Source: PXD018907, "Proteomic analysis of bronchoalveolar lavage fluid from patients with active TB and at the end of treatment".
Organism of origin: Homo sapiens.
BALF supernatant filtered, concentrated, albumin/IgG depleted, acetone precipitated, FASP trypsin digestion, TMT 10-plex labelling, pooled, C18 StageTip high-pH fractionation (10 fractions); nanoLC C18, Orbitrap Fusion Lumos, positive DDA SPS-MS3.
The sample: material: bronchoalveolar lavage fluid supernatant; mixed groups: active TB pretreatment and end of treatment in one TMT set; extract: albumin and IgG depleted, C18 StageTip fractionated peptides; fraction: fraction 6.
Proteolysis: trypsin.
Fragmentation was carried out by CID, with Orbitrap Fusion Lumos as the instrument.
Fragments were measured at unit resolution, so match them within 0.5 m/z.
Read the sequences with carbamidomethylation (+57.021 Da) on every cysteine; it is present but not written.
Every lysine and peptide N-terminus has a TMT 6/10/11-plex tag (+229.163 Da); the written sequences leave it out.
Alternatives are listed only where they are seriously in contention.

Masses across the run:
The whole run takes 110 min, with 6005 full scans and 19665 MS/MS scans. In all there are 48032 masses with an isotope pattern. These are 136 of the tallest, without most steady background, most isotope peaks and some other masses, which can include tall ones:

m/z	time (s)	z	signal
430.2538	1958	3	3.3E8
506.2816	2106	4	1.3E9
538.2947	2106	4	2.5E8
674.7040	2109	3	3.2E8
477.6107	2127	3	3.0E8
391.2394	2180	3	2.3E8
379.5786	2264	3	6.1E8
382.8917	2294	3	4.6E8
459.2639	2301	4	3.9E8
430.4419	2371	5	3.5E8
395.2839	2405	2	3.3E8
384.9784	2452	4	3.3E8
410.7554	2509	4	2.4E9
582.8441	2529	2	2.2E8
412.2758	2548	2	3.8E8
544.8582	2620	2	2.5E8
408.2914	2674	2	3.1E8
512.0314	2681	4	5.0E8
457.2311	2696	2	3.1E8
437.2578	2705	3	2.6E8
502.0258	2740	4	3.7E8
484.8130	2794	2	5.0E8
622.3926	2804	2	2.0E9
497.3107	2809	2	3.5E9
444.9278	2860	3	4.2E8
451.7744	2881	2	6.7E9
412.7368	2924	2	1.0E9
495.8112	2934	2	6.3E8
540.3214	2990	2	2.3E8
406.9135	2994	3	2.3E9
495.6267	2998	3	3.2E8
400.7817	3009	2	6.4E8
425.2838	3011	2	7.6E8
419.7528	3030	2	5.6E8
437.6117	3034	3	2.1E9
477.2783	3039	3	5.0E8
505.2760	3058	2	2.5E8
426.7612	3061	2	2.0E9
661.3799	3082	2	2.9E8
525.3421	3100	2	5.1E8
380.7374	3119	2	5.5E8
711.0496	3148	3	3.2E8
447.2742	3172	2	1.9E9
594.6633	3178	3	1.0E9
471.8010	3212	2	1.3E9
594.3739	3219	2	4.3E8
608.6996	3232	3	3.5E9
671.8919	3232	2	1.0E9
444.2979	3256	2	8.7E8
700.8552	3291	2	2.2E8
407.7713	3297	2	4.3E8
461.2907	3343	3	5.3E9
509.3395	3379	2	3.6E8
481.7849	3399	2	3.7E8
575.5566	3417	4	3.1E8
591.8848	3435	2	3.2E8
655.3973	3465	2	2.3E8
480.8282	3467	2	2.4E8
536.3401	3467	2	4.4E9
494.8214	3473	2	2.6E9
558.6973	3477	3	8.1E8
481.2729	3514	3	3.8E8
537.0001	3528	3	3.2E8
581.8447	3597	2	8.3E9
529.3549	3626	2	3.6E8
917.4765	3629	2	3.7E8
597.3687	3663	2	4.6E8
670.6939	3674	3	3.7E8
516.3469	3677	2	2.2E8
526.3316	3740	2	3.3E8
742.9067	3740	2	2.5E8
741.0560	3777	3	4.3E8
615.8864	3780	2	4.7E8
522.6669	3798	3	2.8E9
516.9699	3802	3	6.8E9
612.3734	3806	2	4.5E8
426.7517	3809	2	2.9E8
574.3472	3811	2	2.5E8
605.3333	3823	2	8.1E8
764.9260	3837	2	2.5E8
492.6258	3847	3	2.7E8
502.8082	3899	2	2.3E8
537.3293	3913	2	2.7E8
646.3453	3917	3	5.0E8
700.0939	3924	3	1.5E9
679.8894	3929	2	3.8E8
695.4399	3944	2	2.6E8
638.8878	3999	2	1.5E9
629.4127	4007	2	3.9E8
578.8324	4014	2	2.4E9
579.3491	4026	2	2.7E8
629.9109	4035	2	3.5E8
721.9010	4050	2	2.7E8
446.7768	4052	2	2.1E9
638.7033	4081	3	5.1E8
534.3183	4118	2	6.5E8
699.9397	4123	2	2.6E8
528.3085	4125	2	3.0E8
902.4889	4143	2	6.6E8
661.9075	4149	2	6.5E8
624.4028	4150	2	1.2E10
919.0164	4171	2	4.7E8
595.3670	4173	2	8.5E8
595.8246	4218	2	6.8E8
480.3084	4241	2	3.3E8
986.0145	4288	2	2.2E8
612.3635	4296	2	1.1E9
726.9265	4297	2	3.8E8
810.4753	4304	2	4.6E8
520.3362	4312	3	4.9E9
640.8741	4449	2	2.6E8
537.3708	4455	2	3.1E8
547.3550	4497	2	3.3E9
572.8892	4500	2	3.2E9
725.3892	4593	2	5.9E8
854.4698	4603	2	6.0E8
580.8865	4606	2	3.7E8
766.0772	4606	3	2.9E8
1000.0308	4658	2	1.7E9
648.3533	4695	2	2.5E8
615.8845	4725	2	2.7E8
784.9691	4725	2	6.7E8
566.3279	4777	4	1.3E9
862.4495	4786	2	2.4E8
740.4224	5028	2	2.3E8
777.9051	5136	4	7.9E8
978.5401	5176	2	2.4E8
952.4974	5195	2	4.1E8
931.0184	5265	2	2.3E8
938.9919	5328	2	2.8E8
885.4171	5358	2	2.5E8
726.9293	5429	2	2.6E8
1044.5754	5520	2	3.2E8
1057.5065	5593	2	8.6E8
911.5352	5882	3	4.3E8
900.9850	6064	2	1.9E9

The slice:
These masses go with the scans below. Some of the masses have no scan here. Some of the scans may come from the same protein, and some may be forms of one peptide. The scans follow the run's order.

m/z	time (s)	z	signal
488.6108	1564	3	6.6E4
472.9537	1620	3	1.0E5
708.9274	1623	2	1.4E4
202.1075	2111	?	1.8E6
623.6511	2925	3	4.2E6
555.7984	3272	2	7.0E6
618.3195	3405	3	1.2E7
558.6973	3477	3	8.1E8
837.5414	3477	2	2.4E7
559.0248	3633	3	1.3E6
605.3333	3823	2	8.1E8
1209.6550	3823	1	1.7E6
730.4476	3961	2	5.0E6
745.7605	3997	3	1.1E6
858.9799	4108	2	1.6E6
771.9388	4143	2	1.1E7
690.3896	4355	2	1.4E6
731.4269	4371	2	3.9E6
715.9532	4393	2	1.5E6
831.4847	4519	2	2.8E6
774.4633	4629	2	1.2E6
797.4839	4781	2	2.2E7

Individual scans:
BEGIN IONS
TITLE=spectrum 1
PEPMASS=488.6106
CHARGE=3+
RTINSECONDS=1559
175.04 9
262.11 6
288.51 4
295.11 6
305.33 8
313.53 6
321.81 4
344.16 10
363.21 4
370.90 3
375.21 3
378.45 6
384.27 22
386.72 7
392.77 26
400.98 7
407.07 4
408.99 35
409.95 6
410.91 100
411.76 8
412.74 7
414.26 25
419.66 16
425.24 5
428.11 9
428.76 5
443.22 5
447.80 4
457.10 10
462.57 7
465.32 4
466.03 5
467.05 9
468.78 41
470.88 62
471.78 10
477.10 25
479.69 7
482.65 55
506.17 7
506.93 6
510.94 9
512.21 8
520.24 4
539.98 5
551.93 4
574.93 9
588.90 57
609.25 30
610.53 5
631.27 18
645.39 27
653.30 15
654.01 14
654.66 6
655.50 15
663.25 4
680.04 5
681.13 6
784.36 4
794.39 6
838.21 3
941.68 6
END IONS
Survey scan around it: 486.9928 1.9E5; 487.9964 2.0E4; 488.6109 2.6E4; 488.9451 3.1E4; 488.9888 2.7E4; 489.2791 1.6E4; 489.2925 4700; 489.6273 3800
Matched peaks:
- 175.04: y1 +R
- 425.24: y3 +HI
- 512.21: y4 +S
- 609.25: y5 +P
- 305.33: y5++
- 794.39: y7 +NA
- 941.68: y8 +F
- 539.98: y9++ +H
- 784.36: b4
- 392.77: b4++
- 428.11: b5++ +A
- 477.10: b6++ +P
- 520.24: b7++ +S
- 588.90: b8++ +H
- 645.39: b9++ +I
- 653.30: b3-NH3
- 419.66: b5-H2O++ or b5-NH3++
- 482.65: prec-H2O+++
Candidate sequences: {"RHFNAPSHIR": "very high"}

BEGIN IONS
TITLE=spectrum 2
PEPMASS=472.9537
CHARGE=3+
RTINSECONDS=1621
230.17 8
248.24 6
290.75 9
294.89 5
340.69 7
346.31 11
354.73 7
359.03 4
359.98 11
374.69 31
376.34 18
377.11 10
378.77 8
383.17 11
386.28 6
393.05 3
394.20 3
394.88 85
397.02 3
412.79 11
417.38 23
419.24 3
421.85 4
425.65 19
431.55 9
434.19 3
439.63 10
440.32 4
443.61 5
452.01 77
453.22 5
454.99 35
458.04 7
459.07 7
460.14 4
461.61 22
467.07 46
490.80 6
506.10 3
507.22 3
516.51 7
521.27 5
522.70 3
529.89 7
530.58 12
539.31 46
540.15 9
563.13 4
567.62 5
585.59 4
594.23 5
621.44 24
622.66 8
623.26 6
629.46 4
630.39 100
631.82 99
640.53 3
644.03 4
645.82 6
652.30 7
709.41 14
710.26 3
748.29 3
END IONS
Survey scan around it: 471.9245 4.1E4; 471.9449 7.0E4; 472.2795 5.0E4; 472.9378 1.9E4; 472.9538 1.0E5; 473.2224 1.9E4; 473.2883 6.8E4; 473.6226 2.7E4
Matched peaks:
- 376.34: y1 +K
- 539.31: y2 +Y
- 652.30: y3 +I
- 709.41: y4 +G
- 419.24: y5++ +Q
- 386.28: b1 +R
- 290.75: b3++ +HG
- 383.17: b5++ +QG
- 467.07: prec-H2O+++
- 540.15: y2 13C
- 710.26: y4 13C
Candidate sequences: {"RHGQGIYK": "very high"}

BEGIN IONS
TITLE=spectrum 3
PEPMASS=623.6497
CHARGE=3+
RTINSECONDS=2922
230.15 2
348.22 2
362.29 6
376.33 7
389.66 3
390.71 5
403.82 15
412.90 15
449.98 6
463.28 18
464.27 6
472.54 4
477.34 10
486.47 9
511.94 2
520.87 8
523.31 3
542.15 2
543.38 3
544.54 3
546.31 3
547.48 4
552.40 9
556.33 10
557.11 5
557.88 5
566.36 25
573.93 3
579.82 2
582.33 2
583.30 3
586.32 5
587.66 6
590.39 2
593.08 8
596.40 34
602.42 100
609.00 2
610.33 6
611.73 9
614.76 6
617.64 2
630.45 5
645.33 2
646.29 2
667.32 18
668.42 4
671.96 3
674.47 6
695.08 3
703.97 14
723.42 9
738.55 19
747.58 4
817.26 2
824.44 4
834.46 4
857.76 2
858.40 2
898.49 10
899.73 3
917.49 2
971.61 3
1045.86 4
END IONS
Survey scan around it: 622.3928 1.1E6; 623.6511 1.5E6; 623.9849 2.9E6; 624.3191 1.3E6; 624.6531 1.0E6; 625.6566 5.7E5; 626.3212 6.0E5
Matched peaks:
- 376.33: y1 +K
- 463.28: y2 +S
- 610.33: y3 +M[+15.9949]
- 667.32: y4 +G
- 898.49: y6 +CA
- 449.98: y6++
- 523.31: y7++ +F
- 573.93: y8++ +T
- 586.32: b3 +LNE
- 723.42: b4 +H
- 362.29: b4++
- 824.44: b5 +T
- 412.90: b5++
- 971.61: b6 +F
- 486.47: b6++
- 566.36: b7++ +C
- 630.45: b9++ +AG
- 703.97: b10++ +M[+15.9949]
- 747.58: b11++ +S
- 403.82: b5-H2O++
- 477.34: b6-H2O++
- 738.55: y5 or b11-H2O++
- 464.27: y2 13C
- 668.42: y4 13C
Candidate sequences: {"LNEHTFCAGM[+15.9949]SK": "very high"}

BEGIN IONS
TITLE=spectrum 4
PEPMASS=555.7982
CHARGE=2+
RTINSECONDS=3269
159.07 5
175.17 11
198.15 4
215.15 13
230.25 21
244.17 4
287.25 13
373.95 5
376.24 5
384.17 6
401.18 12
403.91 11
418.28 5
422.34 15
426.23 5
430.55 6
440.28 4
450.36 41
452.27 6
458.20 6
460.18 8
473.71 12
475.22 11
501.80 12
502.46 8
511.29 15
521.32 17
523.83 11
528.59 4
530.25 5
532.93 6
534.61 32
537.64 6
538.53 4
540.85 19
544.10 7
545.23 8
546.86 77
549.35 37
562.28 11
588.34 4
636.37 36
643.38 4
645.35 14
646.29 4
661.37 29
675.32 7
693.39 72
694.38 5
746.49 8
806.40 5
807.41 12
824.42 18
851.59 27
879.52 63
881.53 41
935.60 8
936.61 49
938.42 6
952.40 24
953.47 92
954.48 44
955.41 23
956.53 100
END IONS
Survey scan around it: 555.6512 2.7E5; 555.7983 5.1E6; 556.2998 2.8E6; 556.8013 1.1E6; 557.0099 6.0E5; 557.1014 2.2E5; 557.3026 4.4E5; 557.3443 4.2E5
Matched peaks:
- 175.17: y1 +R
- 418.28: y3 +WG
- 475.22: y4 +G
- 562.28: y5 +S
- 661.37: y6 +V
- 824.42: y7 +Y
- 287.25: b1 +G
- 450.36: b2 +Y
- 549.35: b3 +V
- 636.37: b4 +S
- 693.39: b5 +G
- 879.52: b6 +W
- 936.61: b7 +G
- 215.15: y2-NH3
- 401.18: y3-NH3
- 458.20: y4-NH3
- 545.23: y5-NH3
- 643.38: y6-H2O
- 806.40: y7-H2O
- 807.41: y7-NH3
- 403.91: y7-H2O++
- 675.32: b5-H2O
- 422.34: a2
- 521.32: a3
- 546.86: prec-H2O++
- 159.07: imm. W
- 694.38: b5 13C
Candidate sequences: {"GYVSGWGR": "very high"}

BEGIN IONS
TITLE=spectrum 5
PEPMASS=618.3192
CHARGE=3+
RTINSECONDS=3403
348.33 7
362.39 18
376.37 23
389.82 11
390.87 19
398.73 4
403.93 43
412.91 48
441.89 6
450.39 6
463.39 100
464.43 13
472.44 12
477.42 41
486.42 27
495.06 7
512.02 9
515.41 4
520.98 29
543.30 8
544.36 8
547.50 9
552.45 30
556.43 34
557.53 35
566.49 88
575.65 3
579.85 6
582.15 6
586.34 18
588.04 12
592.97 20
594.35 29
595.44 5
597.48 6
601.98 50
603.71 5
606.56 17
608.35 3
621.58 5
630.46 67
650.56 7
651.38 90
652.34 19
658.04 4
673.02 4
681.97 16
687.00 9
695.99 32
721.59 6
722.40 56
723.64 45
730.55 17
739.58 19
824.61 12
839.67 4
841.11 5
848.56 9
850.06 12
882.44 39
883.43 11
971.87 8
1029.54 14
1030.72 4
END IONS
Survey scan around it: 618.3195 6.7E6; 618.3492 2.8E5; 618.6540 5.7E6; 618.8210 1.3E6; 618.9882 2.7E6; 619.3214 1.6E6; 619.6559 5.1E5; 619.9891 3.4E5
Against scan 3, this peptide measures about 15.99 Da lighter. Recurring here: scan 3's b3, b4++, b5++, b6++, b7++, b9++, y1 and y2. Shifted by that mass, divided by the ion's charge: that scan's b10++ to 695.99, b11++ to 739.58, y3 to 594.35, y4 to 651.38, y6 to 882.44.
Matched peaks:
- 376.37: y1 +K
- 463.39: y2 +S
- 594.35: y3 +M
- 651.38: y4 +G
- 722.40: y5 +A
- 882.44: y6 +C
- 441.89: y6++
- 1029.54: y7 +F
- 515.41: y7++
- 586.34: b3 +LNE
- 362.39: b4++ +H
- 412.91: b5++ +T
- 486.42: b6++ +F
- 566.49: b7++ +C
- 601.98: b8++ +A
- 630.46: b9++ +G
- 695.99: b10++ +M
- 739.58: b11++ +S
- 477.42: b6-H2O++
- 592.97: b8-H2O++
- 687.00: b10-H2O++
- 730.55: b11-H2O++
- 464.43: y2 13C
- 595.44: y3 13C
- 652.34: y4 13C
- 883.43: y6 13C
- 1030.72: y7 13C
Candidate sequences: {"LNEHTFCAGMSK": "very high"}

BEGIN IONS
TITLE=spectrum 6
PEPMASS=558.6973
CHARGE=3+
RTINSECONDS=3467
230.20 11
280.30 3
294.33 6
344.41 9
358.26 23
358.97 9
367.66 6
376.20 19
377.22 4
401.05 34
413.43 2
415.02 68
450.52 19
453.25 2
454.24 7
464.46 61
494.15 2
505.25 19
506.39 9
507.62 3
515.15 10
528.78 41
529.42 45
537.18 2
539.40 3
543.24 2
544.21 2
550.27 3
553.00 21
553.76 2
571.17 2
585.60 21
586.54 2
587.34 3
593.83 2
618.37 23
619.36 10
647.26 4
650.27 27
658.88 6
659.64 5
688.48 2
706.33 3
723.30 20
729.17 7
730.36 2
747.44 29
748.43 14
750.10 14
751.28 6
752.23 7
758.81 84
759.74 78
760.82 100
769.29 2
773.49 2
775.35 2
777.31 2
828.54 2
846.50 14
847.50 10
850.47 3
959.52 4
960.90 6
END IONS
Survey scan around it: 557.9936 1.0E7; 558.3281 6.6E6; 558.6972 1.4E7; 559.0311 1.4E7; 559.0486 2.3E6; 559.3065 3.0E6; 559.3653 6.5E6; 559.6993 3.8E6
Matched peaks:
- 376.20: y1 +K
- 505.25: y2 +E
- 618.37: y3 +I
- 747.44: y4 +E
- 846.50: y5 +V
- 959.52: y6 +L
- 544.21: y7++ +Q
- 587.34: b1 +K
- 294.33: b1++
- 828.54: b3 +QL
- 464.46: b4++ +V
- 528.78: b5++ +E
- 585.60: b6++ +I
- 650.27: b7++ +E
- 358.26: y1-H2O or b2++
- 553.00: prec-H2O+++
- 377.22: y1 13C
- 506.39: y2 13C
- 619.36: y3 13C
- 748.43: y4 13C
Candidate sequences: {"KQLVEIEK": "very high"}

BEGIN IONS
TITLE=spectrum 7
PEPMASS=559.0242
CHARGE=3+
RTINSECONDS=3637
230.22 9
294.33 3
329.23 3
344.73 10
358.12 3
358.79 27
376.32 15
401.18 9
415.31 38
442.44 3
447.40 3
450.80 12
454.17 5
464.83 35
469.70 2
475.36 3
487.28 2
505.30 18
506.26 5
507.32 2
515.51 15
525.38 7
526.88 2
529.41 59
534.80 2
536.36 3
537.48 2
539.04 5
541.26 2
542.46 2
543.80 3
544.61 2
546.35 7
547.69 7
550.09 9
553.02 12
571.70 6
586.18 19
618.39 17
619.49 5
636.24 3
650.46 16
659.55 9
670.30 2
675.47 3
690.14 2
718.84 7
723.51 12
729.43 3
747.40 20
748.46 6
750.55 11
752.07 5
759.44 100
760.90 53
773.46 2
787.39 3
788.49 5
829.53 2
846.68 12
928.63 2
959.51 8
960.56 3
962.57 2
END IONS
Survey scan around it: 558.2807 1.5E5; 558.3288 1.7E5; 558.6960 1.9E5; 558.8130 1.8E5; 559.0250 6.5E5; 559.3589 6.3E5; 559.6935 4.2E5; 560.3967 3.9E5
Relative to scan 6, the neutral mass is about 0.98 Da heavier. The peaks in common include that scan's b4++, b7++, y1, y2, y3, y4 and y6.
Matched peaks:
- 376.32: y1 +K
- 505.30: y2 +E
- 618.39: y3 +I
- 747.40: y4 +E
- 959.51: y6 +LV
- 358.79: b2++ +KQ[+0.9840]
- 829.53: b3 +L
- 415.31: b3++
- 928.63: b4 +V
- 464.83: b4++
- 529.41: b5++ +E
- 586.18: b6++ +I
- 650.46: b7++ +E
- 487.28: y2-H2O
- 729.43: y4-H2O
- 553.02: prec-H2O+++
- 506.26: y2 13C
- 619.49: y3 13C
- 748.46: y4 13C
- 960.56: y6 13C
Candidate sequences: {"KQ[+0.9840]LVEIEK": "very high"}

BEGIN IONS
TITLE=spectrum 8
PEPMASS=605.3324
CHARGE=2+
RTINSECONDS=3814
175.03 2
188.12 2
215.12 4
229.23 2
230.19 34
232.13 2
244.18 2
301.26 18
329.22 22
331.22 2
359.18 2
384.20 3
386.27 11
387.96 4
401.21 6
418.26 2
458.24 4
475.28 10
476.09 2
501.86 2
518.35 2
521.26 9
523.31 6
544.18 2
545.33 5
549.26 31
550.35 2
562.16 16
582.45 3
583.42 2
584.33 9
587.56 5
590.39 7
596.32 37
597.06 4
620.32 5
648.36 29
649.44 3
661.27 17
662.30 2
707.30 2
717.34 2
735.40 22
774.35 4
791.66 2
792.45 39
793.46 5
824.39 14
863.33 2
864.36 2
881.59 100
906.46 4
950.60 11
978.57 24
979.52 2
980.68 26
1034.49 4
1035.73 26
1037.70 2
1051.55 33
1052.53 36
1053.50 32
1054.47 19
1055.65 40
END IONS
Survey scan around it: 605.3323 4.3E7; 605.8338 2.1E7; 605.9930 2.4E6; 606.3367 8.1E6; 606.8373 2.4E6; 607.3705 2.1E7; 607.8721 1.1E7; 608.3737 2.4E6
Relative to scan 4, the neutral mass is about 99.07 Da heavier. The peaks in common include scan 4's y1, y3, y4, y5, y6 and y7. Moved by the same mass: scan 4's b1 to 386.27 (b2 here), b2 to 549.26 (b3 here), b3 to 648.36 (b4 here), b4 to 735.40 (b5 here), b5 to 792.45 (b6 here).
Matched peaks:
- 175.03: y1 +R
- 232.13: y2 +G
- 418.26: y3 +W
- 475.28: y4 +G
- 562.16: y5 +S
- 661.27: y6 +V
- 824.39: y7 +Y
- 881.59: y8 +G
- 329.22: b1 +V
- 386.27: b2 +G
- 549.26: b3 +Y
- 648.36: b4 +V
- 735.40: b5 +S
- 792.45: b6 +G
- 978.57: b7 +W
- 1035.73: b8 +G
- 215.12: y2-NH3
- 401.21: y3-NH3
- 458.24: y4-NH3
- 545.33: y5-NH3
- 774.35: b6-H2O
- 301.26: a1
- 521.26: a3
- 620.32: a4
- 950.60: a7
- 596.32: prec-H2O++
- 476.09: y4 13C
- 550.35: b3 13C
- 649.44: b4 13C
- 662.30: y6 13C
- 793.46: b6 13C
- 979.52: b7 13C
Candidate sequences: {"VGYVSGWGR": "very high"}

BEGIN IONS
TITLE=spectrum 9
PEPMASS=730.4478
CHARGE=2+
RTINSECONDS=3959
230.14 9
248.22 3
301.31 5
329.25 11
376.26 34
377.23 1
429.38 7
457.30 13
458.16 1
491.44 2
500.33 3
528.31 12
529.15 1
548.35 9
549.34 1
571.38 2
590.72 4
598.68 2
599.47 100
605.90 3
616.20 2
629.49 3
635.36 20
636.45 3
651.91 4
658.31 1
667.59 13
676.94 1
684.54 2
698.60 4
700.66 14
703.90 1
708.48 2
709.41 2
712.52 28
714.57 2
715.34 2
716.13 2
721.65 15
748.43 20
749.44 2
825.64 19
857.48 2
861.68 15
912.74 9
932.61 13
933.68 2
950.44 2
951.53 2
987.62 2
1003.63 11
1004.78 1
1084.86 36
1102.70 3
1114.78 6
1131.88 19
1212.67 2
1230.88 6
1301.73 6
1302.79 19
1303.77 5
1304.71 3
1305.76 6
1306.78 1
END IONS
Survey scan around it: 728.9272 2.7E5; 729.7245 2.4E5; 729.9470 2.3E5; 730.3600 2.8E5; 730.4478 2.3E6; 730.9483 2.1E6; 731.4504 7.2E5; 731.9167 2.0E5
Matched peaks:
- 376.26: y1 +K
- 491.44: y2 +D
- 548.35: y3 +G
- 635.36: y4 +S
- 748.43: y5 +L
- 861.68: y6 +I
- 932.61: y7 +A
- 1003.63: y8 +A
- 1131.88: y9 +Q
- 329.25: b1 +V
- 457.30: b2 +Q
- 528.31: b3 +A
- 599.47: b4 +A
- 712.52: b5 +I
- 825.64: b6 +L
- 912.74: b7 +S
- 1084.86: b9 +GD
- 1114.78: y9-NH3
- 301.31: a1
- 429.38: a2
- 500.33: a3
- 571.38: a4
- 684.54: a5
- 721.65: prec-H2O++
- 377.23: y1 13C
- 458.16: b2 13C
- 529.15: b3 13C
- 549.34: y3 13C
- 636.45: y4 13C
- 749.44: y5 13C
- 933.68: y7 13C
- 1004.78: y8 13C
Candidate sequences: {"VQAAILSGDK": "very high"}

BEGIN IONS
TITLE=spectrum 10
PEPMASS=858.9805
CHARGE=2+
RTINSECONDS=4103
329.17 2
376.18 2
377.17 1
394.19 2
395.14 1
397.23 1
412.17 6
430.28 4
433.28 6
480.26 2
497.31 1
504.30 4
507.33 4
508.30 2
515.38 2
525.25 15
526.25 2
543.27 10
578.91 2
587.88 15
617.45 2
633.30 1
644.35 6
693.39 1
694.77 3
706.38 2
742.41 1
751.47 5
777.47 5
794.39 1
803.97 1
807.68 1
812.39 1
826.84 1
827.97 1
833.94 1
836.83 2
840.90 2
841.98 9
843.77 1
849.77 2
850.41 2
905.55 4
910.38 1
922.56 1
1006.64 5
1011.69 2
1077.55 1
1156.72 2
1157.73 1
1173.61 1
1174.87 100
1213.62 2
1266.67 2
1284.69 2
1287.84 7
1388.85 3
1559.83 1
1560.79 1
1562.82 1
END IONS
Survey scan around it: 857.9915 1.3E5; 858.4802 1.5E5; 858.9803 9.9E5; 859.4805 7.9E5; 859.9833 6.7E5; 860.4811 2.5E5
Matched peaks:
- 433.28: y2 +GK
- 504.30: y3 +A
- 1011.69: y7
- 1174.87: y8 +Y
- 587.88: y8++
- 1287.84: y9 +I
- 644.35: y9++
- 430.28: b2 +SL
- 543.27: b3 +I
- 1284.69: b9
- 1156.72: y8-H2O
- 412.17: b2-H2O
- 525.25: b3-H2O
- 526.25: b3-H2O 13C
- 1157.73: y8-H2O 13C
Candidate sequences: {"SLIYTNYEAGK": "very high"}

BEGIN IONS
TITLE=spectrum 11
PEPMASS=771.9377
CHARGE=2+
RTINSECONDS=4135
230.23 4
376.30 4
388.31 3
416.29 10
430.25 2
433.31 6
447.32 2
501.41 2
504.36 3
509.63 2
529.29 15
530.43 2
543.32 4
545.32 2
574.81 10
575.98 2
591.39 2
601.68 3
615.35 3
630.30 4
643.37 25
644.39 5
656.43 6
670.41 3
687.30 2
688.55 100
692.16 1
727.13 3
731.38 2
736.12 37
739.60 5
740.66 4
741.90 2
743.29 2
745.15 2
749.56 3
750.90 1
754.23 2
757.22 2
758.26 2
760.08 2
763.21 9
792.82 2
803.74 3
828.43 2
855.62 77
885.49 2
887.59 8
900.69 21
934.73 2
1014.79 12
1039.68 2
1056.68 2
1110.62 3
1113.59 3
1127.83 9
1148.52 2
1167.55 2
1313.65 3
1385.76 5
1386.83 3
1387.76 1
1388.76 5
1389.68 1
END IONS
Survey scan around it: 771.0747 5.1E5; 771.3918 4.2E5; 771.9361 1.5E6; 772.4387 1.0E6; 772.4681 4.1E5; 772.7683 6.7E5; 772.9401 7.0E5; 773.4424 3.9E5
Matched peaks:
- 376.30: y1 +K
- 504.36: y2 +Q
- 688.55: y4 +PS
- 803.74: y5 +D
- 900.69: y6 +P
- 1014.79: y7 +N
- 1127.83: y8 +L
- 416.29: b1 +W
- 529.29: b2 +L
- 643.37: b3 +N
- 855.62: b5 +PD
- 1039.68: b7 +PS
- 670.41: y4-H2O
- 1110.62: y8-NH3
- 934.73: b6-H2O
- 388.31: a1
- 763.21: prec-H2O++
- 530.43: b2 13C
- 644.39: b3 13C
Candidate sequences: {"WLNPDPSQK": "very high"}

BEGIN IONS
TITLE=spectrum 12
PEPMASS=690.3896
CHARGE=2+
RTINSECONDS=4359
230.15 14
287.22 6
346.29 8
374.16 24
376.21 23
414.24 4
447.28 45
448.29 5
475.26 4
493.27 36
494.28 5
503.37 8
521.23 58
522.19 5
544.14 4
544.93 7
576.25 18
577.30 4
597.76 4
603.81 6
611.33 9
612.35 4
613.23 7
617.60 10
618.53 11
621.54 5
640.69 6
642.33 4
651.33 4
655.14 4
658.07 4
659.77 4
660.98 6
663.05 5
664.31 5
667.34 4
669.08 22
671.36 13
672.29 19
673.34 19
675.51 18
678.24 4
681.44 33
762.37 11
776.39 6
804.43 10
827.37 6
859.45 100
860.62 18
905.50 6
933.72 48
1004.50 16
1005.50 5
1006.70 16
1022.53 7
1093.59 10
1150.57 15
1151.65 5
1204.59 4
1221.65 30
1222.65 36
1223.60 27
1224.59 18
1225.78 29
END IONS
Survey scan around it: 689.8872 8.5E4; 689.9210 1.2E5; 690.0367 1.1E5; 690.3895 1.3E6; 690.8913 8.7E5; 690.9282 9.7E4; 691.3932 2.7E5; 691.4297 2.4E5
Matched peaks:
- 376.21: y1 +K
- 447.28: y2 +A
- 576.25: y3 +Q[+0.9840]
- 762.37: y4 +W
- 859.45: y5 +P
- 1006.70: y6 +F
- 1093.59: y7 +S
- 287.22: b1 +G
- 374.16: b2 +S
- 521.23: b3 +F
- 804.43: b5 +PW
- 1004.50: b7 +Q[+0.9840]A
- 503.37: b3-H2O
- 346.29: a2
- 493.27: a3
- 776.39: a5
- 905.50: a6
- 681.44: prec-H2O++
- 448.29: y2 13C
- 522.19: b3 13C
- 577.30: y3 13C
- 860.62: y5 13C
- 1005.50: b7 13C
Candidate sequences: {"GSFPWQ[+0.9840]AK": "very high"}

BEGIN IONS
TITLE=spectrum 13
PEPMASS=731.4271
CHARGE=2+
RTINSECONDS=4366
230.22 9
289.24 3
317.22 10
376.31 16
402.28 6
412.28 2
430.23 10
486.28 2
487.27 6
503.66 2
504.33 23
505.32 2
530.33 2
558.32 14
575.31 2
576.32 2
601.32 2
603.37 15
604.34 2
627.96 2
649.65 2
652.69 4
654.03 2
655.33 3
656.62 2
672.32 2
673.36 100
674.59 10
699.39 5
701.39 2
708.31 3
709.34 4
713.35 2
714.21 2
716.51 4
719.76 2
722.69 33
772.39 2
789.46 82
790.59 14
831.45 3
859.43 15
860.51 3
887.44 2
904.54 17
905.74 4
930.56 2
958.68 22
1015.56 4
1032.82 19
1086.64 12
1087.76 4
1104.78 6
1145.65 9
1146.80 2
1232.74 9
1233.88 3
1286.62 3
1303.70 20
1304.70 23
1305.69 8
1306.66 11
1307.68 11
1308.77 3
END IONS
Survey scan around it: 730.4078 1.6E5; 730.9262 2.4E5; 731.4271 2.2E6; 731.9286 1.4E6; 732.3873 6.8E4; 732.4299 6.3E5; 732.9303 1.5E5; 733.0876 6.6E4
Matched peaks:
- 376.31: y1 +K
- 504.33: y2 +Q
- 603.37: y3 +V
- 789.46: y4 +W
- 904.54: y5 +D
- 1145.65: y7 +IQ
- 317.22: b1 +S
- 430.23: b2 +I
- 558.32: b3 +Q
- 673.36: b4 +D
- 859.43: b5 +W
- 958.68: b6 +V
- 1086.64: b7 +Q
- 486.28: y2-H2O
- 487.27: y2-NH3
- 772.39: y4-NH3
- 887.44: y5-NH3
- 1015.56: y6-NH3
- 412.28: b2-H2O
- 655.33: b4-H2O
- 289.24: a1
- 402.28: a2
- 530.33: a3
- 831.45: a5
- 722.69: prec-H2O++
- 505.32: y2 13C
- 604.34: y3 13C
- 790.59: y4 13C
- 860.51: b5 13C
- 905.74: y5 13C
- 1087.76: b7 13C
- 1146.80: y7 13C
Candidate sequences: {"SIQDWVQK": "very high"}

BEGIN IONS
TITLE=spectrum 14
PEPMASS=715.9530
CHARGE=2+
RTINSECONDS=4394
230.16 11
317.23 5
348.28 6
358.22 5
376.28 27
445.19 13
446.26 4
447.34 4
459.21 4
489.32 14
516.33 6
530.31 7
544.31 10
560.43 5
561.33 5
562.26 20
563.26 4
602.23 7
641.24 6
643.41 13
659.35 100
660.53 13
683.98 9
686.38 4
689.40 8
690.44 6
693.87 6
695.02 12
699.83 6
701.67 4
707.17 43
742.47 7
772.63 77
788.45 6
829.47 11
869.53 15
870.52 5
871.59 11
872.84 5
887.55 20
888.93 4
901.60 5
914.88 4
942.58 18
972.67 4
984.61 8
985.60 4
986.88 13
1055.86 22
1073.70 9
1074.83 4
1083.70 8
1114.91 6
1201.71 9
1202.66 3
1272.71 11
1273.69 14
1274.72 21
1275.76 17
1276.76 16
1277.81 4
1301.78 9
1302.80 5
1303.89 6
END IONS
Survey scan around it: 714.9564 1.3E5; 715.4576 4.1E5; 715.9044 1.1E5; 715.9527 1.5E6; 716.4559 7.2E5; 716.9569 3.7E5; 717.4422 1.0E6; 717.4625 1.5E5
Matched peaks:
- 376.28: y1 +K
- 489.32: y2 +I
- 772.63: y5 +IGL
- 887.55: y6 +D
- 317.23: b1 +S
- 445.19: b2 +Q
- 544.31: b3 +V
- 829.47: b6 +DIG
- 942.58: b7 +L
- 358.22: y1-H2O
- 869.53: y6-H2O
- 516.33: a3
- 659.35: b4 or y4
- 707.17: prec-H2O++
- 446.26: b2 13C
Candidate sequences: {"SQVDIGLIK": "very high"}

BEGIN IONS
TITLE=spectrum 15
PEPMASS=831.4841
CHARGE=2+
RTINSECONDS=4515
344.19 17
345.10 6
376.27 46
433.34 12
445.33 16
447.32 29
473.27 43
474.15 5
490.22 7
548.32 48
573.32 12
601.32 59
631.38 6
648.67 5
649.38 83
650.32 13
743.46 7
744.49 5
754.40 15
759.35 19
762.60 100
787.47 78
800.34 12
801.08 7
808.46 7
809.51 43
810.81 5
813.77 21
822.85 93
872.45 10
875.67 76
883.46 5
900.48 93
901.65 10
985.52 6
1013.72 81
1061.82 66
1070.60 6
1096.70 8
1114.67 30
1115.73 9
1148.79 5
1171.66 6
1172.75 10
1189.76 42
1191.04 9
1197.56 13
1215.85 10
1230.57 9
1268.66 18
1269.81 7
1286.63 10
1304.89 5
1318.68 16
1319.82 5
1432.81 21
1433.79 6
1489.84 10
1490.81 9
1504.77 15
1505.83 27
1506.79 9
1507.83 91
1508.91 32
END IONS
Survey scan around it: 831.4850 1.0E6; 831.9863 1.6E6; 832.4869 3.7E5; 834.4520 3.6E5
Matched peaks:
- 376.27: y1 +K
- 447.32: y2 +A
- 548.32: y3 +T
- 649.38: y4 +T
- 762.60: y5 +L
- 875.67: y6 +L
- 1061.82: y7 +W
- 1189.76: y8 +Q
- 1318.68: y9 +E
- 344.19: b1 +N
- 473.27: b2 +E
- 601.32: b3 +Q
- 787.47: b4 +W
- 900.48: b5 +L
- 1013.72: b6 +L
- 1114.67: b7 +T
- 1286.63: b9 +TA
- 631.38: y4-H2O
- 1171.66: y8-H2O
- 1172.75: y8-NH3
- 883.46: b5-NH3
- 1096.70: b7-H2O
- 1268.66: b9-H2O
- 445.33: a2
- 573.32: a3
- 759.35: a4
- 872.45: a5
- 985.52: a6
- 822.85: prec-H2O++
- 474.15: b2 13C
- 650.32: y4 13C
- 901.65: b5 13C
- 1115.73: b7 13C
- 1319.82: y9 13C
Candidate sequences: {"NEQWLLTTAK": "very high"}

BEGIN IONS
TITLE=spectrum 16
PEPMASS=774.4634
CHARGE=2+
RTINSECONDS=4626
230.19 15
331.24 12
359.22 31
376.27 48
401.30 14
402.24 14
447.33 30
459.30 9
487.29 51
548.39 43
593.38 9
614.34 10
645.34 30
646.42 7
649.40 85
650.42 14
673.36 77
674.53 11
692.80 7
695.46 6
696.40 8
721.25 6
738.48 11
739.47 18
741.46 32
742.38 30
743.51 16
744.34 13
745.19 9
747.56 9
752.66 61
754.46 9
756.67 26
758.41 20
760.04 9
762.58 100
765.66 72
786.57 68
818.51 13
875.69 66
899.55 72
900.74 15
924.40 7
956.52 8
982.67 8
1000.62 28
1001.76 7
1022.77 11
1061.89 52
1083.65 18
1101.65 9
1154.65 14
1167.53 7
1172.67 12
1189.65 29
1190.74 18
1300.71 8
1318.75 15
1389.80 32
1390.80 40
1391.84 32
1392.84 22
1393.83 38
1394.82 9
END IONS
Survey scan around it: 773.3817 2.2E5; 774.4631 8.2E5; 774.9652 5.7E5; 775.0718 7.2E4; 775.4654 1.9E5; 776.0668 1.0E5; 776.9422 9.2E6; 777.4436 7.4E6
Against scan 15, the neutral mass is about 114.04 Da lighter. The peaks in common include that scan's y1, y2, y3, y4, y5, y6 and y8. Moved by the same mass: scan 15's b2 to 359.22 (b1 here), b3 to 487.29 (b2 here), b4 to 673.36 (b3 here), b5 to 786.57 (b4 here), b6 to 899.55 (b5 here).
Matched peaks:
- 376.27: y1 +K
- 447.33: y2 +A
- 548.39: y3 +T
- 649.40: y4 +T
- 762.58: y5 +L
- 875.69: y6 +L
- 1189.65: y8 +QW
- 359.22: b1 +E
- 487.29: b2 +Q
- 673.36: b3 +W
- 786.57: b4 +L
- 899.55: b5 +L
- 1000.62: b6 +T
- 1101.65: b7 +T
- 1172.67: b8 +A
- 982.67: b6-H2O
- 1083.65: b7-H2O
- 1154.65: b8-H2O
- 331.24: a1
- 459.30: a2
- 645.34: a3
- 765.66: prec-H2O++
- 650.42: y4 13C
- 674.53: b3 13C
- 900.74: b5 13C
- 1001.76: b6 13C
- 1190.74: y8 13C
Candidate sequences: {"EQWLLTTAK": "very high"}

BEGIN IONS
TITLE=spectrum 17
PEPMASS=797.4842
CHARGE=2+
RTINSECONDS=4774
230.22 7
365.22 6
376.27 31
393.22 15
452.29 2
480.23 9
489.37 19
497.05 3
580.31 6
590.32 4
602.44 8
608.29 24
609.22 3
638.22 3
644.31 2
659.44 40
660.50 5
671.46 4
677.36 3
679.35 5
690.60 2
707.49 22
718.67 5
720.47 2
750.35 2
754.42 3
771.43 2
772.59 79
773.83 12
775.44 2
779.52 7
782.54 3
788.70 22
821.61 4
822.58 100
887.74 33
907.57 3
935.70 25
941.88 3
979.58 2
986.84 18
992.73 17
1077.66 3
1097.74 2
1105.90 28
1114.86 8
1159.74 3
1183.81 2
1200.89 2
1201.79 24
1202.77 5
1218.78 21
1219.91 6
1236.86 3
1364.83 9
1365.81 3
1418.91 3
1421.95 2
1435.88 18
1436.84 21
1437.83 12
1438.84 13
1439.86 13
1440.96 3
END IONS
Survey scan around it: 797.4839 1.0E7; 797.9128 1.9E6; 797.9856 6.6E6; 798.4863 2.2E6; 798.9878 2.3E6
Relative to scan 14, the neutral mass is about 163.06 Da heavier. Recurring here: scan 14's y1, y2, y5 and y6. Moved by the same mass: that scan's b1 to 480.23 (b2 here), b2 to 608.29 (b3 here), b3 to 707.49 (b4 here), b6 to 992.73 (b7 here), b7 to 1105.90 (b8 here).
Matched peaks:
- 376.27: y1 +K
- 489.37: y2 +I
- 602.44: y3 +L
- 659.44: y4 +G
- 772.59: y5 +I
- 887.74: y6 +D
- 986.84: y7 +V
- 1114.86: y8 +Q
- 1201.79: y9 +S
- 393.22: b1 +Y
- 480.23: b2 +S
- 608.29: b3 +Q
- 707.49: b4 +V
- 822.58: b5 +D
- 935.70: b6 +I
- 992.73: b7 +G
- 1105.90: b8 +L
- 1218.78: b9 +I
- 1097.74: y8-NH3
- 1183.81: y9-H2O
- 590.32: b3-H2O
- 690.60: b4-NH3
- 1200.89: b9-H2O
- 365.22: a1
- 452.29: a2
- 580.31: a3
- 679.35: a4
- 907.57: a6
- 1077.66: a8
- 788.70: prec-H2O++
- 609.22: b3 13C
- 660.50: y4 13C
- 1202.77: y9 13C
- 1219.91: b9 13C
Candidate sequences: {"YSQVDIGLIK": "very high"}

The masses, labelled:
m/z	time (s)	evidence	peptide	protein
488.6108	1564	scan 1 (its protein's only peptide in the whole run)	RHFNAPSHIR	RPL26 (rests on one peptide)
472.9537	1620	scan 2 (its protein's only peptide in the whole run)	RHGQGIYK	RSPH1 (rests on one peptide)
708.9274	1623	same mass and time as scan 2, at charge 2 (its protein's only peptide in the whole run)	RHGQGIYK	RSPH1 (rests on one peptide)
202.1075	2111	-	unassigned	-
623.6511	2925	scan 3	LNEHTFCAGM[+15.9949]SK	HP
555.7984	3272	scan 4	GYVSGWGR	HP (or a close relative)
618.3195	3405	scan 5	LNEHTFCAGMSK	HP
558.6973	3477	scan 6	KQLVEIEK	HP (or a close relative)
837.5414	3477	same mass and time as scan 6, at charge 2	KQLVEIEK	HP (or a close relative)
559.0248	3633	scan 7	KQ[+0.9840]LVEIEK	HP (or a close relative)
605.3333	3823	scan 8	VGYVSGWGR	HP
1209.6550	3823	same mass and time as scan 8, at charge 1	VGYVSGWGR	HP
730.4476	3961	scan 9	VQAAILSGDK	HSPA8
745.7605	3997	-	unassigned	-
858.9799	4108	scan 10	SLIYTNYEAGK	GSTP1
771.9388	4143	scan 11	WLNPDPSQK	SPP1 (or a close relative)
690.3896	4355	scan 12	GSFPWQ[+0.9840]AK	HP (or a close relative)
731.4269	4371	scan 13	SIQDWVQK	HP
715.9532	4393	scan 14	SQVDIGLIK	HP
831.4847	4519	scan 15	NEQWLLTTAK	HP (or a close relative)
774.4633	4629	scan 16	EQWLLTTAK	HP (or a close relative)
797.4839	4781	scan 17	YSQVDIGLIK	HP

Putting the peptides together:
- Scans 3, 4, 5, 6, 7, 8, 12, 13, 14, 15, 16 and 17: 10 peptides of Haptoglobin (HP, P00738). These scans cover residues 171-178, 193-202, 228-235, 242-251, 278-286, 334-345 and 394-401 of its 406 residues. 5 of the peptides could also come from a close relative.